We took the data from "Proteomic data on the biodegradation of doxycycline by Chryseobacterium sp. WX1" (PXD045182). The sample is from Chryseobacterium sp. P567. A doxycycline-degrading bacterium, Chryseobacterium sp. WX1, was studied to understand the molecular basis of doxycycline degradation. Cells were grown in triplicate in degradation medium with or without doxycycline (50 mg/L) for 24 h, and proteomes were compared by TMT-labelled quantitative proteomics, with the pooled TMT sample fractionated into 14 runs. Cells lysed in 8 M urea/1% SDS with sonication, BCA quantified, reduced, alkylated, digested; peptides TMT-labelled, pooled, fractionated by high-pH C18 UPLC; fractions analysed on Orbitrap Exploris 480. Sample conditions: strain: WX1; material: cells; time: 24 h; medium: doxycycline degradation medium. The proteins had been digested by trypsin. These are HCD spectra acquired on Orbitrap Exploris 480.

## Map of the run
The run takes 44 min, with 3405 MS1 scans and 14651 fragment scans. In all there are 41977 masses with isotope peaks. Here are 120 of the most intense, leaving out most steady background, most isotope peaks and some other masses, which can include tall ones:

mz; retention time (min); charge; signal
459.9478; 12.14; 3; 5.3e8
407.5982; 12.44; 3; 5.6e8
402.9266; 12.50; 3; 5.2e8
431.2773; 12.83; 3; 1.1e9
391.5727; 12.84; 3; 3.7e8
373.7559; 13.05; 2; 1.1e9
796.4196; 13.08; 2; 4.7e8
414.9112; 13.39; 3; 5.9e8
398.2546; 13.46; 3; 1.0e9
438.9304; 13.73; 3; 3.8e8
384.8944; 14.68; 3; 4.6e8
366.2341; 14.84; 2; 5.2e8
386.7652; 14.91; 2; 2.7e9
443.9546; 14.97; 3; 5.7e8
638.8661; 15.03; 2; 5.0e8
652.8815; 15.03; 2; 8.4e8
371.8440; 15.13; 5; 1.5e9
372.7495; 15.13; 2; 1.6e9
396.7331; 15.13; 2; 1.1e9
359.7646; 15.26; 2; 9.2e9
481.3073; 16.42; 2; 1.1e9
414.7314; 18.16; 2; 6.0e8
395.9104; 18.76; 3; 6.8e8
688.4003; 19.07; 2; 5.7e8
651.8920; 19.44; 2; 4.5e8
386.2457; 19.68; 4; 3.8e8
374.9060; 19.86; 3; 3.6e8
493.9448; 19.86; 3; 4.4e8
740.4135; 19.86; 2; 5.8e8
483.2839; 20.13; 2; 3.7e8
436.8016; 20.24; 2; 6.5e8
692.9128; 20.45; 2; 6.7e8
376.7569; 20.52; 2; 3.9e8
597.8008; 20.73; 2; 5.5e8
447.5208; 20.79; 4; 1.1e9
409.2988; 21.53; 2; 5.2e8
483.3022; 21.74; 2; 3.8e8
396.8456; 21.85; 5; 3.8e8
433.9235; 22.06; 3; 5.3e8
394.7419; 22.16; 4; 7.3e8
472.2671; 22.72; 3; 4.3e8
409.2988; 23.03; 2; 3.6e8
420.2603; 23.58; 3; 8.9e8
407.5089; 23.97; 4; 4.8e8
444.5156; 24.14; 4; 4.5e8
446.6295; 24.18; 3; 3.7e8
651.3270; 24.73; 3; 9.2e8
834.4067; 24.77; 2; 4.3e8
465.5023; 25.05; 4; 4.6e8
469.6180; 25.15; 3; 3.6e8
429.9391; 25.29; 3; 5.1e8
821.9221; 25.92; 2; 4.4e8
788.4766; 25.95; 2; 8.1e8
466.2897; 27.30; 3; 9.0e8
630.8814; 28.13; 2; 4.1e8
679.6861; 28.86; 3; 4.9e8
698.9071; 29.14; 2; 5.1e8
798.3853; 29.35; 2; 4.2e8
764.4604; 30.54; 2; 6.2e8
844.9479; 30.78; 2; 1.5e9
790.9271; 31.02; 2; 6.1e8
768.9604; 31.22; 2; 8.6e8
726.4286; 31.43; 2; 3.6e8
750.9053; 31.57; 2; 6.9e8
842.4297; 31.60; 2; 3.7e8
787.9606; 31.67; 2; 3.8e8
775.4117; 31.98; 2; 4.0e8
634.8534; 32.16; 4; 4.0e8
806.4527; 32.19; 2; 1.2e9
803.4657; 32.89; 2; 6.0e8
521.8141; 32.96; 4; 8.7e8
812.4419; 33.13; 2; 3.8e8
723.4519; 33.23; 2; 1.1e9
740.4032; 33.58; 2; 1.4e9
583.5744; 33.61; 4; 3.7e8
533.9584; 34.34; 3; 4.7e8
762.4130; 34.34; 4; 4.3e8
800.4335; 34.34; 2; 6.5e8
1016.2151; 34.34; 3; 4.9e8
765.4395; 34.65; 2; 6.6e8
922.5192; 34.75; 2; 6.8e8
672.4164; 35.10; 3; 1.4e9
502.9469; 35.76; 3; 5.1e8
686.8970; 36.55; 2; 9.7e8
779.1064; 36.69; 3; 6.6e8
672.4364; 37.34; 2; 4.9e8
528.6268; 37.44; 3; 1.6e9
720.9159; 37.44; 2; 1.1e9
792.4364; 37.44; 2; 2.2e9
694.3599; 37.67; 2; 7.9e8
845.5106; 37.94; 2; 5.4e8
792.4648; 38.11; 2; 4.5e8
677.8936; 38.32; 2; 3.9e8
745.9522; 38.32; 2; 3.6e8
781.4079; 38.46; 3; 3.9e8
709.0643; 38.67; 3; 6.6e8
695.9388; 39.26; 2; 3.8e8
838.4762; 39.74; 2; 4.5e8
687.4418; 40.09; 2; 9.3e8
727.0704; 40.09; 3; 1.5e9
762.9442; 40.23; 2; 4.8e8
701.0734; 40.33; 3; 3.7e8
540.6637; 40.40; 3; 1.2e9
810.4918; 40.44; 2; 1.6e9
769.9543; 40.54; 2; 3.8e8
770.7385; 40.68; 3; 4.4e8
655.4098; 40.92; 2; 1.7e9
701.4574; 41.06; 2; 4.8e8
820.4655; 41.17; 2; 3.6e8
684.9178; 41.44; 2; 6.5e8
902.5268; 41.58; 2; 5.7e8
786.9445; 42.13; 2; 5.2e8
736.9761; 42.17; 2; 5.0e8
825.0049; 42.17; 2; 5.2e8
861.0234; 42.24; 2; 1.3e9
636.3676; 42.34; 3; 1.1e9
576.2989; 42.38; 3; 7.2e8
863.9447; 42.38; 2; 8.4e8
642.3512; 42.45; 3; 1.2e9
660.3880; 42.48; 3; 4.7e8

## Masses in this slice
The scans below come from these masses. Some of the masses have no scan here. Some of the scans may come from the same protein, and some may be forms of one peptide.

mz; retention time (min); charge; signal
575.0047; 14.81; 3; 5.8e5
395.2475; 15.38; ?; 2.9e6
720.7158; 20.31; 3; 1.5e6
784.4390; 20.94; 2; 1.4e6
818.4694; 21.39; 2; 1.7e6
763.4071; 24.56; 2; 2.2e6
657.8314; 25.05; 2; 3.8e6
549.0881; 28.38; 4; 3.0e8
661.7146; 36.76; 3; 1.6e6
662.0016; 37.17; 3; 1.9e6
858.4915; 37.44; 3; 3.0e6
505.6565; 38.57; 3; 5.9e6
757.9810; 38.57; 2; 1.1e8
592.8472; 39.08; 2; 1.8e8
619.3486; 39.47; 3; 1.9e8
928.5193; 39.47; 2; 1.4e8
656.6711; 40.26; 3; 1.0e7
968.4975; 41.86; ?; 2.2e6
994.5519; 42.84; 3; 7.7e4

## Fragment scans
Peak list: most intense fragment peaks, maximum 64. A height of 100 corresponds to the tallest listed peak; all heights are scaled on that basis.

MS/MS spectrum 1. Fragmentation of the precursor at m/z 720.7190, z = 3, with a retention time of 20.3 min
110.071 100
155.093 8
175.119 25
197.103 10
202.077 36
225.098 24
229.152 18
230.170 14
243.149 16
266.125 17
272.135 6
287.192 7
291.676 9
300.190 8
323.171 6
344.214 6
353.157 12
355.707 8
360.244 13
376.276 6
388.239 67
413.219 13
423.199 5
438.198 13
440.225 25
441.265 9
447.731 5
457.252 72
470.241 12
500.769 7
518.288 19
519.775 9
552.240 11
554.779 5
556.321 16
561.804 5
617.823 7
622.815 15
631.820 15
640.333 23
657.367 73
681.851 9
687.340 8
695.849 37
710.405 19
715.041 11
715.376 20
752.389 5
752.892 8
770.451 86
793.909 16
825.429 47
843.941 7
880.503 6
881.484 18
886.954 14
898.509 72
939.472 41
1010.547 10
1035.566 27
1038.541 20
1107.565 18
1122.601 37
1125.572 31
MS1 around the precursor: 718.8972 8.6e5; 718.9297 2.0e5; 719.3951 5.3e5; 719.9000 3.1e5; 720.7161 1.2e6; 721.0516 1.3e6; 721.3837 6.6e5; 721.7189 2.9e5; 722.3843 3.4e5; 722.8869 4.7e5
Match: [+229.1629]-GTPPQDNVSHQITVPANR, probability 0.99
Peak annotations: 110.07 is imm H, 175.12 is y1, 197.10 is int SH-CO, 225.10 is int SH, 230.17 is cleaved tag, 266.13 is int HQ, 272.14 is y2-NH3, 287.19 is b1, 323.17 is int PPQ, 353.16 is int SHQ, 360.24 is a2, 388.24 is b2, 438.20 is int PPQD, 440.23 is y4-NH3, 457.25 is y4, 518.29 is y9^2, 552.24 is int PPQDN, 556.32 is y5, 561.80 is y10^2, 622.82 is b10-H2O^2, 631.82 is b10^2, 657.37 is y6, 687.34 is b11-NH3^2, 695.85 is b11^2, 710.41 is b5, 715.04 is p-NH3^3, 715.38 is p-NH3^3 isotope, 752.39 is b12^2, 752.89 is b12^2 isotope, 770.45 is y7, 793.91 is b13-H2O^2, 825.43 is b6, 843.94 is b14-NH3^2, 880.50 is y8-H2O, 881.48 is y8-NH3, 886.95 is y16^2, 898.51 is y8, 939.47 is b7, 1010.55 is a8, 1035.57 is y9, 1038.54 is b8, 1107.57 is b9-H2O, 1122.60 is y10, 1125.57 is b9

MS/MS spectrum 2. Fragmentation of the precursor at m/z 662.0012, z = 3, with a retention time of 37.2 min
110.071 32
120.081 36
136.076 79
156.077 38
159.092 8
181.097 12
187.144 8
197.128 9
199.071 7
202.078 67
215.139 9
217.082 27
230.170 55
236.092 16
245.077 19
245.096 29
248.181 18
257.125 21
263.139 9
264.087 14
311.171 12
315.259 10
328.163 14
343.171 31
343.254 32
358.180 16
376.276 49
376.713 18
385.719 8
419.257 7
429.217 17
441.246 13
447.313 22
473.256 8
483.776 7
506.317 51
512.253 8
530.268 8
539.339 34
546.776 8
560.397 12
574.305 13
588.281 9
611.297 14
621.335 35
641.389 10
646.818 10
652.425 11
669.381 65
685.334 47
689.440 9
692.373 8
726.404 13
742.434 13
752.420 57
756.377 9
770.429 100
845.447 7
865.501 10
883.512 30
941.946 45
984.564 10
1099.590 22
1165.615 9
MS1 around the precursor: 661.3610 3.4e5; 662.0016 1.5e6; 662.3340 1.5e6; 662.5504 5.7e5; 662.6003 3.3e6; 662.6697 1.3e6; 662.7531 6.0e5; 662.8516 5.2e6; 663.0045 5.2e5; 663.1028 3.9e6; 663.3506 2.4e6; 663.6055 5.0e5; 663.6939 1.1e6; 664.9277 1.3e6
Match: [+229.1629]-IYYTLTDEAPM[+15.9949]LATH, probability 0.99
Peak annotations: 110.07 is imm H, 136.08 is imm Y, 156.08 is y1, 187.14 is int TL-CO, 197.13 is int TL-H2O, 199.07 is int TD-H2O, 215.14 is int TL, 217.08 is int TD, 230.17 is cleaved tag, 245.08 is int DE, 245.10 is int PM[+15.9949], 257.13 is y2, 311.17 is y6-CH4SO^2, 315.26 is a1, 328.16 is y3, 343.17 is y6^2, 343.25 is b1, 358.18 is int PM[+15.9949]L, 429.22 is int APM[+15.9949]L, 441.25 is y4, 506.32 is b2, 530.27 is int PM[+15.9949]LAT, 588.28 is y5, 621.34 is y6-CH4SO, 641.39 is a3, 669.38 is b3, 685.33 is y6, 692.37 is y7-CH4SO, 742.43 is a4, 752.42 is b4-H2O, 756.38 is y7, 770.43 is b4, 865.50 is b5-H2O, 883.51 is b5, 984.56 is b6, 1099.59 is b7

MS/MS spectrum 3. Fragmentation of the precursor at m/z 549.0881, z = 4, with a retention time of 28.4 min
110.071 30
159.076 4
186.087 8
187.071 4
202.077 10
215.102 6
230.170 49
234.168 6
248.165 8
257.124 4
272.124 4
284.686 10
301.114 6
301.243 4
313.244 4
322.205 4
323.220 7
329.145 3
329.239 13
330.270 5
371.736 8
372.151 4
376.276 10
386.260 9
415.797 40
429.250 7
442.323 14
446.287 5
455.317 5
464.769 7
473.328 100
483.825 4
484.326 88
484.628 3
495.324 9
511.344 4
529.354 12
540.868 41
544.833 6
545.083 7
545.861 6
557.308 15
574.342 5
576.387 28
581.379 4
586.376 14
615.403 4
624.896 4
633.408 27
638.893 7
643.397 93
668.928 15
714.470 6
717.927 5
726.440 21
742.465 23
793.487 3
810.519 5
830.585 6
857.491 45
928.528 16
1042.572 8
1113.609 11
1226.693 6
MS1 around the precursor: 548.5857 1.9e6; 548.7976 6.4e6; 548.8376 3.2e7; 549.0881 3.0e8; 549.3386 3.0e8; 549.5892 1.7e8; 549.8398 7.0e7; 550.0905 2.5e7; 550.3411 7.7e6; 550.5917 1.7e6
Match: [+229.1629]-VLSGGVDANALHK[+229.1629]PK[+229.1629], probability 0.99
Peak annotations: 110.07 is imm H, 159.08 is int DA-CO, 186.09 is int AN, 187.07 is int DA, 215.10 is int VD, 230.17 is cleaved tag, 257.12 is int ANA, 272.12 is int GVD, 301.11 is int DAN, 301.24 is a1, 323.22 is y4^3, 329.15 is int GGVD, 329.24 is b1, 372.15 is int DANA, 376.28 is y1, 415.80 is y3^2, 442.32 is b2, 446.29 is y8^3, 455.32 is y2-H2O, 473.33 is y2, 484.33 is y4^2, 484.63 is y9^3, 495.32 is int HK[+229.1629], 511.34 is b3-H2O, 529.35 is b3, 540.87 is y5^2, 544.83 is p-NH3^4, 545.08 is p-NH3^4 isotope, 574.34 is b13^3, 576.39 is y6^2, 586.38 is b4, 615.40 is a5, 624.90 is y7-NH3^2, 633.41 is y7^2, 643.40 is b5, 668.93 is y8^2, 714.47 is a6, 717.93 is y9-NH3^2, 726.44 is y9^2, 742.47 is b6, 830.59 is y3, 857.49 is b7, 928.53 is b8, 1042.57 is b9, 1113.61 is b10, 1226.69 is b11

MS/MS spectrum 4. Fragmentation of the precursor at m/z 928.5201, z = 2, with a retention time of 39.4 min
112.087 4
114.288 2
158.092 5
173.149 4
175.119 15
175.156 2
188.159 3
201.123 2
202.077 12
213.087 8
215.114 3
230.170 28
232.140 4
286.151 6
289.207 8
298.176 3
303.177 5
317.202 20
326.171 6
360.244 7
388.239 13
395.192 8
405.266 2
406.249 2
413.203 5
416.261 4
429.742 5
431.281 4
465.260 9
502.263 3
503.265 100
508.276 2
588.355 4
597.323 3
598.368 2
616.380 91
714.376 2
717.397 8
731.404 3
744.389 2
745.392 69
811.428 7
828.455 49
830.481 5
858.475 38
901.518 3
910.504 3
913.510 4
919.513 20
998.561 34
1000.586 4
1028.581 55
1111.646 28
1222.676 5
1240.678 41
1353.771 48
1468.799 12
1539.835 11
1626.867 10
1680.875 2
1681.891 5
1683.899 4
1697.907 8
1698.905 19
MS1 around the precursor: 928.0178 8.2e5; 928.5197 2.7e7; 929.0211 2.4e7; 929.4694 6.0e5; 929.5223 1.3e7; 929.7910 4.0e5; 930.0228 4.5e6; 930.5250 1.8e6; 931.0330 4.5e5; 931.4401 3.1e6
Match: [+229.1629]-SADIEIAVPDISLAGR, probability 0.99
Peak annotations: 112.09 is imm R-NH3, 158.09 is y1-NH3, 175.12 is y1, 201.12 is int IS, 213.09 is int PD, 215.11 is y2-NH3, 230.17 is cleaved tag, 232.14 is y2, 286.15 is y3-NH3, 289.21 is a1, 303.18 is y3, 317.20 is b1, 326.17 is int PDI, 360.24 is a2, 388.24 is b2, 413.20 is int PDIS, 416.26 is y4, 503.27 is b3, 597.32 is int PDISLA, 598.37 is y6-H2O, 616.38 is y6, 714.38 is y7-NH3, 717.40 is a5, 731.40 is y7, 745.39 is b5, 811.43 is y8-NH3, 828.46 is y8, 830.48 is a6, 858.48 is b6, 910.50 is y9-NH3, 919.51 is p-H2O^2, 998.56 is y10, 1000.59 is a8, 1028.58 is b8, 1111.65 is y11, 1222.68 is y12-H2O, 1468.80 is y14, 1539.84 is y15

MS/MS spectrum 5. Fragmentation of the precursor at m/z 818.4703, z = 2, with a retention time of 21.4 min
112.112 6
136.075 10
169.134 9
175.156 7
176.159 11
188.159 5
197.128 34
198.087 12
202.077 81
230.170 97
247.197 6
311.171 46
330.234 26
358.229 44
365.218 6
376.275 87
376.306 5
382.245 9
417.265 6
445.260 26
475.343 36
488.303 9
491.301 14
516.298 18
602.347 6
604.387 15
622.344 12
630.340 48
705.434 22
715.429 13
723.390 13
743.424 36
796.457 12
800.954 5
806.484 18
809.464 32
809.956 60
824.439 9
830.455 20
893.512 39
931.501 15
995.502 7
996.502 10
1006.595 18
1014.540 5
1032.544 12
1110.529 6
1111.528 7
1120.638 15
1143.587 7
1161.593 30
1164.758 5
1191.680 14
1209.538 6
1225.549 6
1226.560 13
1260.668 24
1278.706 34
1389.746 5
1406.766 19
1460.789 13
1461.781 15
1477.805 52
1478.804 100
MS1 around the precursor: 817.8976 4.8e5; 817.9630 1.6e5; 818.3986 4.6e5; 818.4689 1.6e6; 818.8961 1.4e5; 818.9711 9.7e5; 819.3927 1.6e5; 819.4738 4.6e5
Match: [+229.1629]-QSANLSTTEVK[+229.1629], probability 0.99
Peak annotations: 230.17 is cleaved tag, 330.23 is a1, 358.23 is b1, 376.28 is y1, 417.27 is a2, 445.26 is b2, 475.34 is y2, 488.30 is a3, 516.30 is b3, 602.35 is a4, 604.39 is y3, 630.34 is b4, 705.43 is y4, 715.43 is a5, 743.42 is b5, 806.48 is y5, 809.46 is p-H2O^2, 809.96 is p-NH3^2, 830.46 is b6, 893.51 is y6, 931.50 is b7, 1006.60 is y7, 1014.54 is b8-H2O, 1032.54 is b8, 1120.64 is y8, 1143.59 is b9-H2O, 1161.59 is b9, 1191.68 is y9, 1260.67 is b10, 1278.71 is y10

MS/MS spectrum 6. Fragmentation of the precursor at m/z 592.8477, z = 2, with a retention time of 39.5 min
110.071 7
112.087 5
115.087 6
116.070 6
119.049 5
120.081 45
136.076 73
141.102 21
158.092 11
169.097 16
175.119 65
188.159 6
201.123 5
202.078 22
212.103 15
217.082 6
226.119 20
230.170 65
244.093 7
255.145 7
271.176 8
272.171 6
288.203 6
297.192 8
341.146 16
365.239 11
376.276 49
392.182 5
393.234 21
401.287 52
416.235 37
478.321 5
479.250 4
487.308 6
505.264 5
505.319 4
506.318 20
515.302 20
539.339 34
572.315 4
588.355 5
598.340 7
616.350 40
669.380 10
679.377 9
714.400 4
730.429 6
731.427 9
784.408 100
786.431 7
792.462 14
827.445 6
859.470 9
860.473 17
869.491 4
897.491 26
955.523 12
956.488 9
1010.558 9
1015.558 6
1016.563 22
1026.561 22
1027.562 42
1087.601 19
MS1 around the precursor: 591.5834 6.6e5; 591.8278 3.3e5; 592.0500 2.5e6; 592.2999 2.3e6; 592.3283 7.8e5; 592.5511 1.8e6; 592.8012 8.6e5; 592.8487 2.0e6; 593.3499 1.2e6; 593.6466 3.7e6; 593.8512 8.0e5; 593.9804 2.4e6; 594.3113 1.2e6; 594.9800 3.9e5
Match: [+229.1629]-YIYDLLR, probability 0.99
Peak annotations: 112.09 is imm R-NH3, 136.08 is imm Y, 158.09 is y1-NH3, 175.12 is y1, 230.17 is cleaved tag, 271.18 is y2-NH3, 288.20 is y2, 365.24 is a1, 392.18 is int IYD, 393.23 is b1, 401.29 is y3, 478.32 is a2, 505.26 is int IYDL, 506.32 is b2, 669.38 is b3, 679.38 is y5, 784.41 is b4, 792.46 is y6, 869.49 is a5, 897.49 is b5

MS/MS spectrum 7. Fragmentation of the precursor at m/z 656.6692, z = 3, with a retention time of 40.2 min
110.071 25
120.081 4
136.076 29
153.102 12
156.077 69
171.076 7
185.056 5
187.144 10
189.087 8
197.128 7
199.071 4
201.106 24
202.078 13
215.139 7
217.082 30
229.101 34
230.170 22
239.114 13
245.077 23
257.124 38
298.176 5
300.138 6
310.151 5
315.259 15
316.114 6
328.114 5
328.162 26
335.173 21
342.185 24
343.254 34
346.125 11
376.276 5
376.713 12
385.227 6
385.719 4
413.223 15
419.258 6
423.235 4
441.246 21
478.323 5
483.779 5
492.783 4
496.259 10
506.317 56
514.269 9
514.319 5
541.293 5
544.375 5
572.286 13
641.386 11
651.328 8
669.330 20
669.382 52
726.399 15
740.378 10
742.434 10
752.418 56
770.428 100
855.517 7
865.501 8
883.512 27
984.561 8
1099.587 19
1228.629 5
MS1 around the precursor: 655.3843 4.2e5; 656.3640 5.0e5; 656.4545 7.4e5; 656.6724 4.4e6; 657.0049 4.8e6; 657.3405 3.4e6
Compared with scan 2, this peptide measures about 16.00 Da lighter. Recurring here: scan 2's b4, b5, b6, b7, y1, y2, y3 and y4. Shifted by that mass, divided by the ion's charge: that scan's y5 to 572.29, y6^2 to 335.17, y7 to 740.38.
Match: [+229.1629]-IYYTLTDEAPMLATH, probability 0.99
Peak annotations: 110.07 is imm H, 136.08 is imm Y, 156.08 is y1, 187.14 is int TL-CO, 189.09 is int TD-CO, 197.13 is int TL-H2O, 199.07 is int TD-H2O, 201.11 is int PM-CO, 215.14 is int TL, 217.08 is int TD, 229.10 is int PM, 230.17 is cleaved tag, 239.11 is y2-H2O, 245.08 is int DE, 257.12 is y2, 300.14 is int APM, 310.15 is y3-H2O, 315.26 is a1, 316.11 is int DEA, 328.11 is int TDE-H2O, 328.16 is y3, 335.17 is y6^2, 342.19 is int PML, 343.25 is b1, 346.13 is int TDE, 413.22 is int APML, 423.24 is y4-H2O, 441.25 is y4, 478.32 is a2, 506.32 is b2, 514.27 is int PMLAT, 572.29 is y5, 641.39 is a3, 651.33 is y6-H2O, 669.38 is b3, 740.38 is y7, 742.43 is a4, 752.42 is b4-H2O, 770.43 is b4, 855.52 is a5, 865.50 is b5-H2O, 883.51 is b5, 984.56 is b6, 1099.59 is b7, 1228.63 is b8

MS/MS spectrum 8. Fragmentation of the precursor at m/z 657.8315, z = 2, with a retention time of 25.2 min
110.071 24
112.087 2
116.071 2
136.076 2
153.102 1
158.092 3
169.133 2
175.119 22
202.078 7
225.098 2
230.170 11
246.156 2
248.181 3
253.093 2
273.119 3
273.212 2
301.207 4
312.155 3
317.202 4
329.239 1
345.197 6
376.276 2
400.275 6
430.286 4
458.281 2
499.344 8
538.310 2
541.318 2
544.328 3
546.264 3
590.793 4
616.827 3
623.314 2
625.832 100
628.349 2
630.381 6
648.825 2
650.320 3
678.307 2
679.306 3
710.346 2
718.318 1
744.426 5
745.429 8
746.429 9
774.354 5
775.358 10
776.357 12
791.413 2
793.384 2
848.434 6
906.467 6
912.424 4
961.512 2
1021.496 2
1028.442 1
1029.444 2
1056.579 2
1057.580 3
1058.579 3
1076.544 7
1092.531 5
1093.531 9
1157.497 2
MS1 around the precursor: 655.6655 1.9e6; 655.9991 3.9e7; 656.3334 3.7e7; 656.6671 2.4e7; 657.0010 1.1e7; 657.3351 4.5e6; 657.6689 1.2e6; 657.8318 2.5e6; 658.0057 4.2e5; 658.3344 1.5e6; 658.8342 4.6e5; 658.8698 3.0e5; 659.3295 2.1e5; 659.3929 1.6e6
Match: [+229.1629]-DLM[+15.9949]SYGIDR, probability 0.50 or [+229.1629]-DIM[+15.9949]SYGIDR, probability 0.50
Peak annotations for the leading candidate: 112.09 is imm R-NH3, 136.08 is imm Y, 158.09 is y1-NH3, 175.12 is y1, 230.17 is cleaved tag, 273.12 is y2-NH3, 317.20 is a1, 345.20 is b1, 430.29 is a2, 458.28 is b2, 541.32 is b3-CH4SO, 623.31 is y5, 625.83 is p-CH4SO^2, 628.35 is b4-CH4SO, 648.83 is p-H2O^2, 710.35 is y6, 791.41 is b5-CH4SO, 793.38 is y7-CH4SO, 848.43 is b6-CH4SO, 906.47 is y8-CH4SO, 912.42 is b6, 1076.54 is b8-CH4SO

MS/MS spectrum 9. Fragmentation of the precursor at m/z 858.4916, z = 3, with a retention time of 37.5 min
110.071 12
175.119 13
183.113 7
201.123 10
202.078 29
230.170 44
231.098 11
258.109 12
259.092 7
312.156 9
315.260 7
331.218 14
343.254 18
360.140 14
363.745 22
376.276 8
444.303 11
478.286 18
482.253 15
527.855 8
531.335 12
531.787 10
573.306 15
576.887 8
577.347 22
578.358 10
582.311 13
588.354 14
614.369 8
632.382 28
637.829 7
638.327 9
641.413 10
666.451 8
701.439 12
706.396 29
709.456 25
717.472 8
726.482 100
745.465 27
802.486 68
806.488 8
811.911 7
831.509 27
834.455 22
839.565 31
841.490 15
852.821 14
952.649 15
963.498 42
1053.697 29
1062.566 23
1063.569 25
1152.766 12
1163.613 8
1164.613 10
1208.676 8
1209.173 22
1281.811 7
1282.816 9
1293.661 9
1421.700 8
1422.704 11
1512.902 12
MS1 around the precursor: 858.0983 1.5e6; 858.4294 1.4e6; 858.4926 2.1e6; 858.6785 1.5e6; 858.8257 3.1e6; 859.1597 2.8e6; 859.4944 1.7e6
Match: [+229.1629]-TFVEQEVTEEVTIIPPK[+229.1629]R, probability 0.99
Peak annotations: 175.12 is y1, 183.11 is int VT-H2O, 201.12 is int VT, 230.17 is cleaved tag, 231.10 is int TE, 258.11 is int EQ, 259.09 is int EE, 331.22 is b1, 360.14 is int TEE, 363.75 is y4^2, 478.29 is b2, 576.89 is y8^2, 641.41 is y9^2, 706.40 is b4, 709.46 is y4-NH3, 726.48 is y4, 834.46 is b5, 839.57 is y5, 852.82 is p-NH3^3, 952.65 is y6, 963.50 is b6, 1053.70 is y7, 1062.57 is b7, 1063.57 is b7 isotope, 1152.77 is y8, 1163.61 is b8, 1164.61 is b8 isotope, 1281.81 is y9, 1282.82 is y9 isotope, 1421.70 is b10, 1422.70 is b10 isotope

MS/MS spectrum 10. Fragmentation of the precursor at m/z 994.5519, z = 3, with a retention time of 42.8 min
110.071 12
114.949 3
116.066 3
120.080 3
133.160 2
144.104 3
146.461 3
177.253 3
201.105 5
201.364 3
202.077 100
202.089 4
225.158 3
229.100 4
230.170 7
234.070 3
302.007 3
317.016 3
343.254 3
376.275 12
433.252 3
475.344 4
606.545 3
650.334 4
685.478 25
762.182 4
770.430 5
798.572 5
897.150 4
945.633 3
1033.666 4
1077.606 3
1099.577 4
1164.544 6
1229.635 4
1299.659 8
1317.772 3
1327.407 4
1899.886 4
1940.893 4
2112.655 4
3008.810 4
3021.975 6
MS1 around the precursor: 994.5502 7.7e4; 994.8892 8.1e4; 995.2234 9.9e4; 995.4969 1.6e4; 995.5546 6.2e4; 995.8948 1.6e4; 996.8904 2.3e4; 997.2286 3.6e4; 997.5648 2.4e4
Compared with scan 7, the neutral mass is about 1013.65 Da heavier. Shared peaks include that scan's b1, b4 and b7.
Match: [+229.1629]-IYYTLTDEAPMLATHSFLPIVK[+229.1629], probability 0.90
Peak annotations: 110.07 is imm H, 120.08 is imm F, 230.17 is cleaved tag, 343.25 is b1, 376.28 is y1, 475.34 is y2, 685.48 is y4, 770.43 is b4, 798.57 is y5, 945.63 is y6, 1099.58 is b7, 1299.66 is b9

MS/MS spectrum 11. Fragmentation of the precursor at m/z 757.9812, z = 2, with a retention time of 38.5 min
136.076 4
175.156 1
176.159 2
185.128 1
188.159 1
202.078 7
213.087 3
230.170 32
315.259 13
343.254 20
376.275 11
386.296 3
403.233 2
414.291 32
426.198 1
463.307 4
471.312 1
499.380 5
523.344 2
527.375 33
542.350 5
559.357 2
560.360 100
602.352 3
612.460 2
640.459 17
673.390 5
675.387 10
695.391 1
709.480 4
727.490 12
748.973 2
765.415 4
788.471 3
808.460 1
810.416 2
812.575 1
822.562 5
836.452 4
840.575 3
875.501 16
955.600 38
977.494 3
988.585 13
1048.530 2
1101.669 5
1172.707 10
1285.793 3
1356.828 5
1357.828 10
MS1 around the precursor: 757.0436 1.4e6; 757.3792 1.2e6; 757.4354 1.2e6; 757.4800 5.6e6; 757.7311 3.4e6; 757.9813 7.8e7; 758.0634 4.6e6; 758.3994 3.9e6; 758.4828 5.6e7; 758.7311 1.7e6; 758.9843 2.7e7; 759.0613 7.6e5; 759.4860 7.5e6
Match: [+229.1629]-IAIISIDPSK[+229.1629], probability 0.99
Peak annotations: 185.13 is int AI, 213.09 is int DP, 230.17 is cleaved tag, 315.26 is a1, 343.25 is b1, 376.28 is y1, 386.30 is a2, 414.29 is b2, 463.31 is y2, 499.38 is a3, 527.38 is b3, 542.35 is y3-H2O, 560.36 is y3, 612.46 is a4, 640.46 is b4, 675.39 is y4, 709.48 is b5-H2O, 727.49 is b5, 748.97 is p-H2O^2, 788.47 is y5, 812.58 is a6, 822.56 is b6-H2O, 840.58 is b6, 875.50 is y6, 955.60 is b7, 988.59 is y7, 1101.67 is y8, 1172.71 is y9

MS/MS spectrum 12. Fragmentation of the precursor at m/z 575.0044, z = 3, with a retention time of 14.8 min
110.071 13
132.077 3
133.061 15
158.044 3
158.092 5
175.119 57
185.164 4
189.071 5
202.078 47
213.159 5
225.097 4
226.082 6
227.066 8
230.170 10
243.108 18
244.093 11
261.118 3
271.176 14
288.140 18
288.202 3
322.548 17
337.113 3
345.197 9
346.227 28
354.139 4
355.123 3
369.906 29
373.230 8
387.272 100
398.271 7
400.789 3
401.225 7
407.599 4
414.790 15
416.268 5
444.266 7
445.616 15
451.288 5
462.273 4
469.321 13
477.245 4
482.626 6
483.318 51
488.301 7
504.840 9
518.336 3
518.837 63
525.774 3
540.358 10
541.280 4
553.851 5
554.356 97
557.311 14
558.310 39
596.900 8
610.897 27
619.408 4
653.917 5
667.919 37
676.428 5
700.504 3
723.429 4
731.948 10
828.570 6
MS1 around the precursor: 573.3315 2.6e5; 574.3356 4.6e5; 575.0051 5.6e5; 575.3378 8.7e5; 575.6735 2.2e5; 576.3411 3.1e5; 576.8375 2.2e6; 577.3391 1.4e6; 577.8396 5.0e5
Match: [+229.1629]-K[+229.1629]LQHAAINQQN, probability 0.99
Peak annotations: 110.07 is imm H, 133.06 is y1, 230.17 is cleaved tag, 243.11 is y2-H2O, 244.09 is y2-NH3, 261.12 is y2, 414.79 is b3^2, 483.32 is b4^2, 518.84 is b5^2, 554.36 is b6^2, 610.90 is b7^2, 667.92 is b8^2, 723.43 is b9-NH3^2, 731.95 is b9^2, 828.57 is b3

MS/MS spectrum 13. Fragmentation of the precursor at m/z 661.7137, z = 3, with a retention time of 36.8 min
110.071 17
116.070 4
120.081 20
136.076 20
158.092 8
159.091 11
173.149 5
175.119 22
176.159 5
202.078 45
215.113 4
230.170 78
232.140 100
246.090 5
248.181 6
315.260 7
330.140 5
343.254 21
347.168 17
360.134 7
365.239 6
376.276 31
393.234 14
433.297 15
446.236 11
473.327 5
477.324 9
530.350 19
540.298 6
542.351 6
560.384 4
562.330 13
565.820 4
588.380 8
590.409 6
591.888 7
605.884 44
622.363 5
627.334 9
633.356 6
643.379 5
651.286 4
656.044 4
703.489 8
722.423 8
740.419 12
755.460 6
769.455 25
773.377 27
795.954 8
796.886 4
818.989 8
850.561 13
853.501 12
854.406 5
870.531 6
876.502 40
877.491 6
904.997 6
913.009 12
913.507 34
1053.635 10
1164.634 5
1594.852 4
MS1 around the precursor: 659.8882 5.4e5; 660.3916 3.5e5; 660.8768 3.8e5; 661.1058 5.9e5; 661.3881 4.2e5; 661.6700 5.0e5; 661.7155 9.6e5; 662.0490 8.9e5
Match: [+229.1629]-YFSLLK[+229.1629]PTEVN[+0.9840]GR, probability 0.99
Peak annotations: 120.08 is imm F, 136.08 is imm Y, 158.09 is y1-NH3, 175.12 is y1, 215.11 is y2-NH3, 230.17 is cleaved tag, 232.14 is y2, 330.14 is y3-NH3, 347.17 is y3, 365.24 is a1, 393.23 is b1, 446.24 is y4, 540.30 is b2, 565.82 is y8^2, 605.88 is b6^2, 622.36 is y9^2, 627.33 is b3, 656.04 is p-NH3^3, 722.42 is y11^2, 740.42 is b4, 769.46 is b9^2, 773.38 is y7, 795.95 is y12^2, 818.99 is b10^2, 853.50 is b5, 876.50 is b11^2

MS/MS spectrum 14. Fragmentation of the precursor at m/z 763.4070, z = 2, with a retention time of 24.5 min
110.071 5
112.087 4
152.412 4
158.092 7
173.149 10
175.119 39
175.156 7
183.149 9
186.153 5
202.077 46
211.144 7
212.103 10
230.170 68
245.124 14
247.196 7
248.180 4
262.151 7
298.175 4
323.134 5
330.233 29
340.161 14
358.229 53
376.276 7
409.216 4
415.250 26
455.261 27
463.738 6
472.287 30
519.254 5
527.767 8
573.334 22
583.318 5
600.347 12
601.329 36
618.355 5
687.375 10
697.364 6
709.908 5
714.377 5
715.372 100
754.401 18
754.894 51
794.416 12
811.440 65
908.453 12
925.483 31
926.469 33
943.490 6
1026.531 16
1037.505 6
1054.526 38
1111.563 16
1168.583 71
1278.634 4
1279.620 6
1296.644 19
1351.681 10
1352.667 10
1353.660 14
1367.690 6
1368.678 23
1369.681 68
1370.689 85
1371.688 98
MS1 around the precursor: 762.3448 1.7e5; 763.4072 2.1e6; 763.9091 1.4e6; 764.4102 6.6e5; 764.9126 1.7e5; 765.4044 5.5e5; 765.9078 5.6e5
Match: [+229.1629]-QGWNPNQPLSR, probability 0.99
Peak annotations: 112.09 is imm R-NH3, 158.09 is y1-NH3, 175.12 is y1, 183.15 is int PL-CO, 211.14 is int PL, 212.10 is int NP, 230.17 is cleaved tag, 245.12 is y2-NH3, 262.15 is y2, 298.18 is int PLS, 330.23 is a1, 340.16 is int PNQ, 358.23 is b1, 415.25 is b2, 455.26 is y4-NH3, 472.29 is y4, 573.33 is a3, 583.32 is b3-H2O, 600.35 is y5, 601.33 is b3, 687.38 is a4, 697.36 is b4-H2O, 715.37 is b4, 754.40 is p-H2O^2, 754.89 is p-NH3^2, 794.42 is b5-H2O, 811.44 is y7, 908.45 is b6-H2O, 925.48 is y8, 926.47 is b6, 1026.53 is a7, 1037.51 is b7-NH3, 1054.53 is b7, 1111.56 is y9, 1168.58 is y10

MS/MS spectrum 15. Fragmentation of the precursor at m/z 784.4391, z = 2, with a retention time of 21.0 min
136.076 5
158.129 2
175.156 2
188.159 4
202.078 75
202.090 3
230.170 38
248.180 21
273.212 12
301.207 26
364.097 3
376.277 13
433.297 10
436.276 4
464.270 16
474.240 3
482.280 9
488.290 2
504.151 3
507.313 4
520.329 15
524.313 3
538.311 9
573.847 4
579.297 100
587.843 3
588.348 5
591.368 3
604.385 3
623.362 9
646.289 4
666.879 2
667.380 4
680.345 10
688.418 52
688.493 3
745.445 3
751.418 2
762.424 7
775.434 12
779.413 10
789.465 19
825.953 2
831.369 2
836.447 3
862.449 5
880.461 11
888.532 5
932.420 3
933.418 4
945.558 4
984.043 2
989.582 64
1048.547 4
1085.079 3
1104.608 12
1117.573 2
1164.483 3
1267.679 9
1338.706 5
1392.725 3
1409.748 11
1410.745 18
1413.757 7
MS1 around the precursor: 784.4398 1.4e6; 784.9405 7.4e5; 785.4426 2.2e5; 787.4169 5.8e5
Match: [+229.1629]-AYN[+0.9840]TVTPASGK[+229.1629], probability 0.99
Peak annotations: 136.08 is imm Y, 230.17 is cleaved tag, 273.21 is a1, 301.21 is b1, 376.28 is y1, 433.30 is y2, 436.28 is a2, 464.27 is b2, 520.33 is y3, 579.30 is b3, 591.37 is y4, 680.35 is b4, 688.42 is y5, 751.42 is a5, 775.43 is p-H2O^2, 779.41 is b5, 789.47 is y6, 862.45 is b6-H2O, 880.46 is b6, 888.53 is y7, 989.58 is y8, 1048.55 is b8, 1104.61 is y9, 1117.57 is b9-H2O, 1267.68 is y10

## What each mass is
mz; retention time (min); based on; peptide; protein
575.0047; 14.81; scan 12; [+229.1629]-K[+229.1629]LQHAAINQQN; icmF
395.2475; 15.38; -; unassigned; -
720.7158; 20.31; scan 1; [+229.1629]-GTPPQDNVSHQITVPANR; T9SS type A sorting domain-containing protein (A0A411DLX3)
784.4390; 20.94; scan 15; [+229.1629]-AYN[+0.9840]TVTPASGK[+229.1629]; rho
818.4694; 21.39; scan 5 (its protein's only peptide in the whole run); [+229.1629]-QSANLSTTEVK[+229.1629]; Hemolysin D (A0A0N0ZY76) (rests on one peptide)
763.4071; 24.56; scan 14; [+229.1629]-QGWNPNQPLSR; T9SS type A sorting domain-containing protein (A0A411DLX3)
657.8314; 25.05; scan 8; [+229.1629]-DLM[+15.9949]SYGIDR (I or L uncertain); icmF
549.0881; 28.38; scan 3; [+229.1629]-VLSGGVDANALHK[+229.1629]PK[+229.1629]; rho
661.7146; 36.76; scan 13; [+229.1629]-YFSLLK[+229.1629]PTEVN[+0.9840]GR; a variant or close relative of rho
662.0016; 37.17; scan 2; [+229.1629]-IYYTLTDEAPM[+15.9949]LATH; Isocitrate dehydrogenase [NADP] (A0A411DM65)
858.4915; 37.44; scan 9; [+229.1629]-TFVEQEVTEEVTIIPPK[+229.1629]R; icmF
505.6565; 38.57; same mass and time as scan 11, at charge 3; [+229.1629]-IAIISIDPSK[+229.1629]; icmF
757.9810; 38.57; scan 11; [+229.1629]-IAIISIDPSK[+229.1629]; icmF
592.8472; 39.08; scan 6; [+229.1629]-YIYDLLR; icmF
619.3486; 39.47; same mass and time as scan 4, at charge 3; [+229.1629]-SADIEIAVPDISLAGR; Isocitrate dehydrogenase [NADP] (A0A411DM65)
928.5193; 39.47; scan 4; [+229.1629]-SADIEIAVPDISLAGR; Isocitrate dehydrogenase [NADP] (A0A411DM65)
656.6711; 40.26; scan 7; [+229.1629]-IYYTLTDEAPMLATH; Isocitrate dehydrogenase [NADP] (A0A411DM65)
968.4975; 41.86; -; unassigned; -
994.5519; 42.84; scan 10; [+229.1629]-IYYTLTDEAPMLATHSFLPIVK[+229.1629]; Isocitrate dehydrogenase [NADP] (A0A411DM65)

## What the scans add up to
- Scans 1 and 14: 2 peptides of T9SS type A sorting domain-containing protein (EU348_09295, A0A411DLX3, Chryseobacterium indologenes). These scans cover residues 135-145 and 158-175 of its 600 residues.
- Scans 2, 4, 7 and 10: 3 peptides of Isocitrate dehydrogenase [NADP] (EU348_09720, A0A411DM65, Chryseobacterium indologenes). These scans cover residues 7-28 and 33-48 of its 739 residues.
- Scans 3, 13 and 15: 3 peptides of Transcription termination factor Rho (rho, A0AAD0YY88, Chryseobacterium indologenes) or of its close relatives.
- Scans 6, 8, 9, 11 and 12: 5 peptides of Fused isobutyryl-CoA mutase (icmF, A0A411DI16, Chryseobacterium indologenes). These scans cover residues 81-87, 111-119, 229-238, 412-429 and 1073-1083 of its 1115 residues.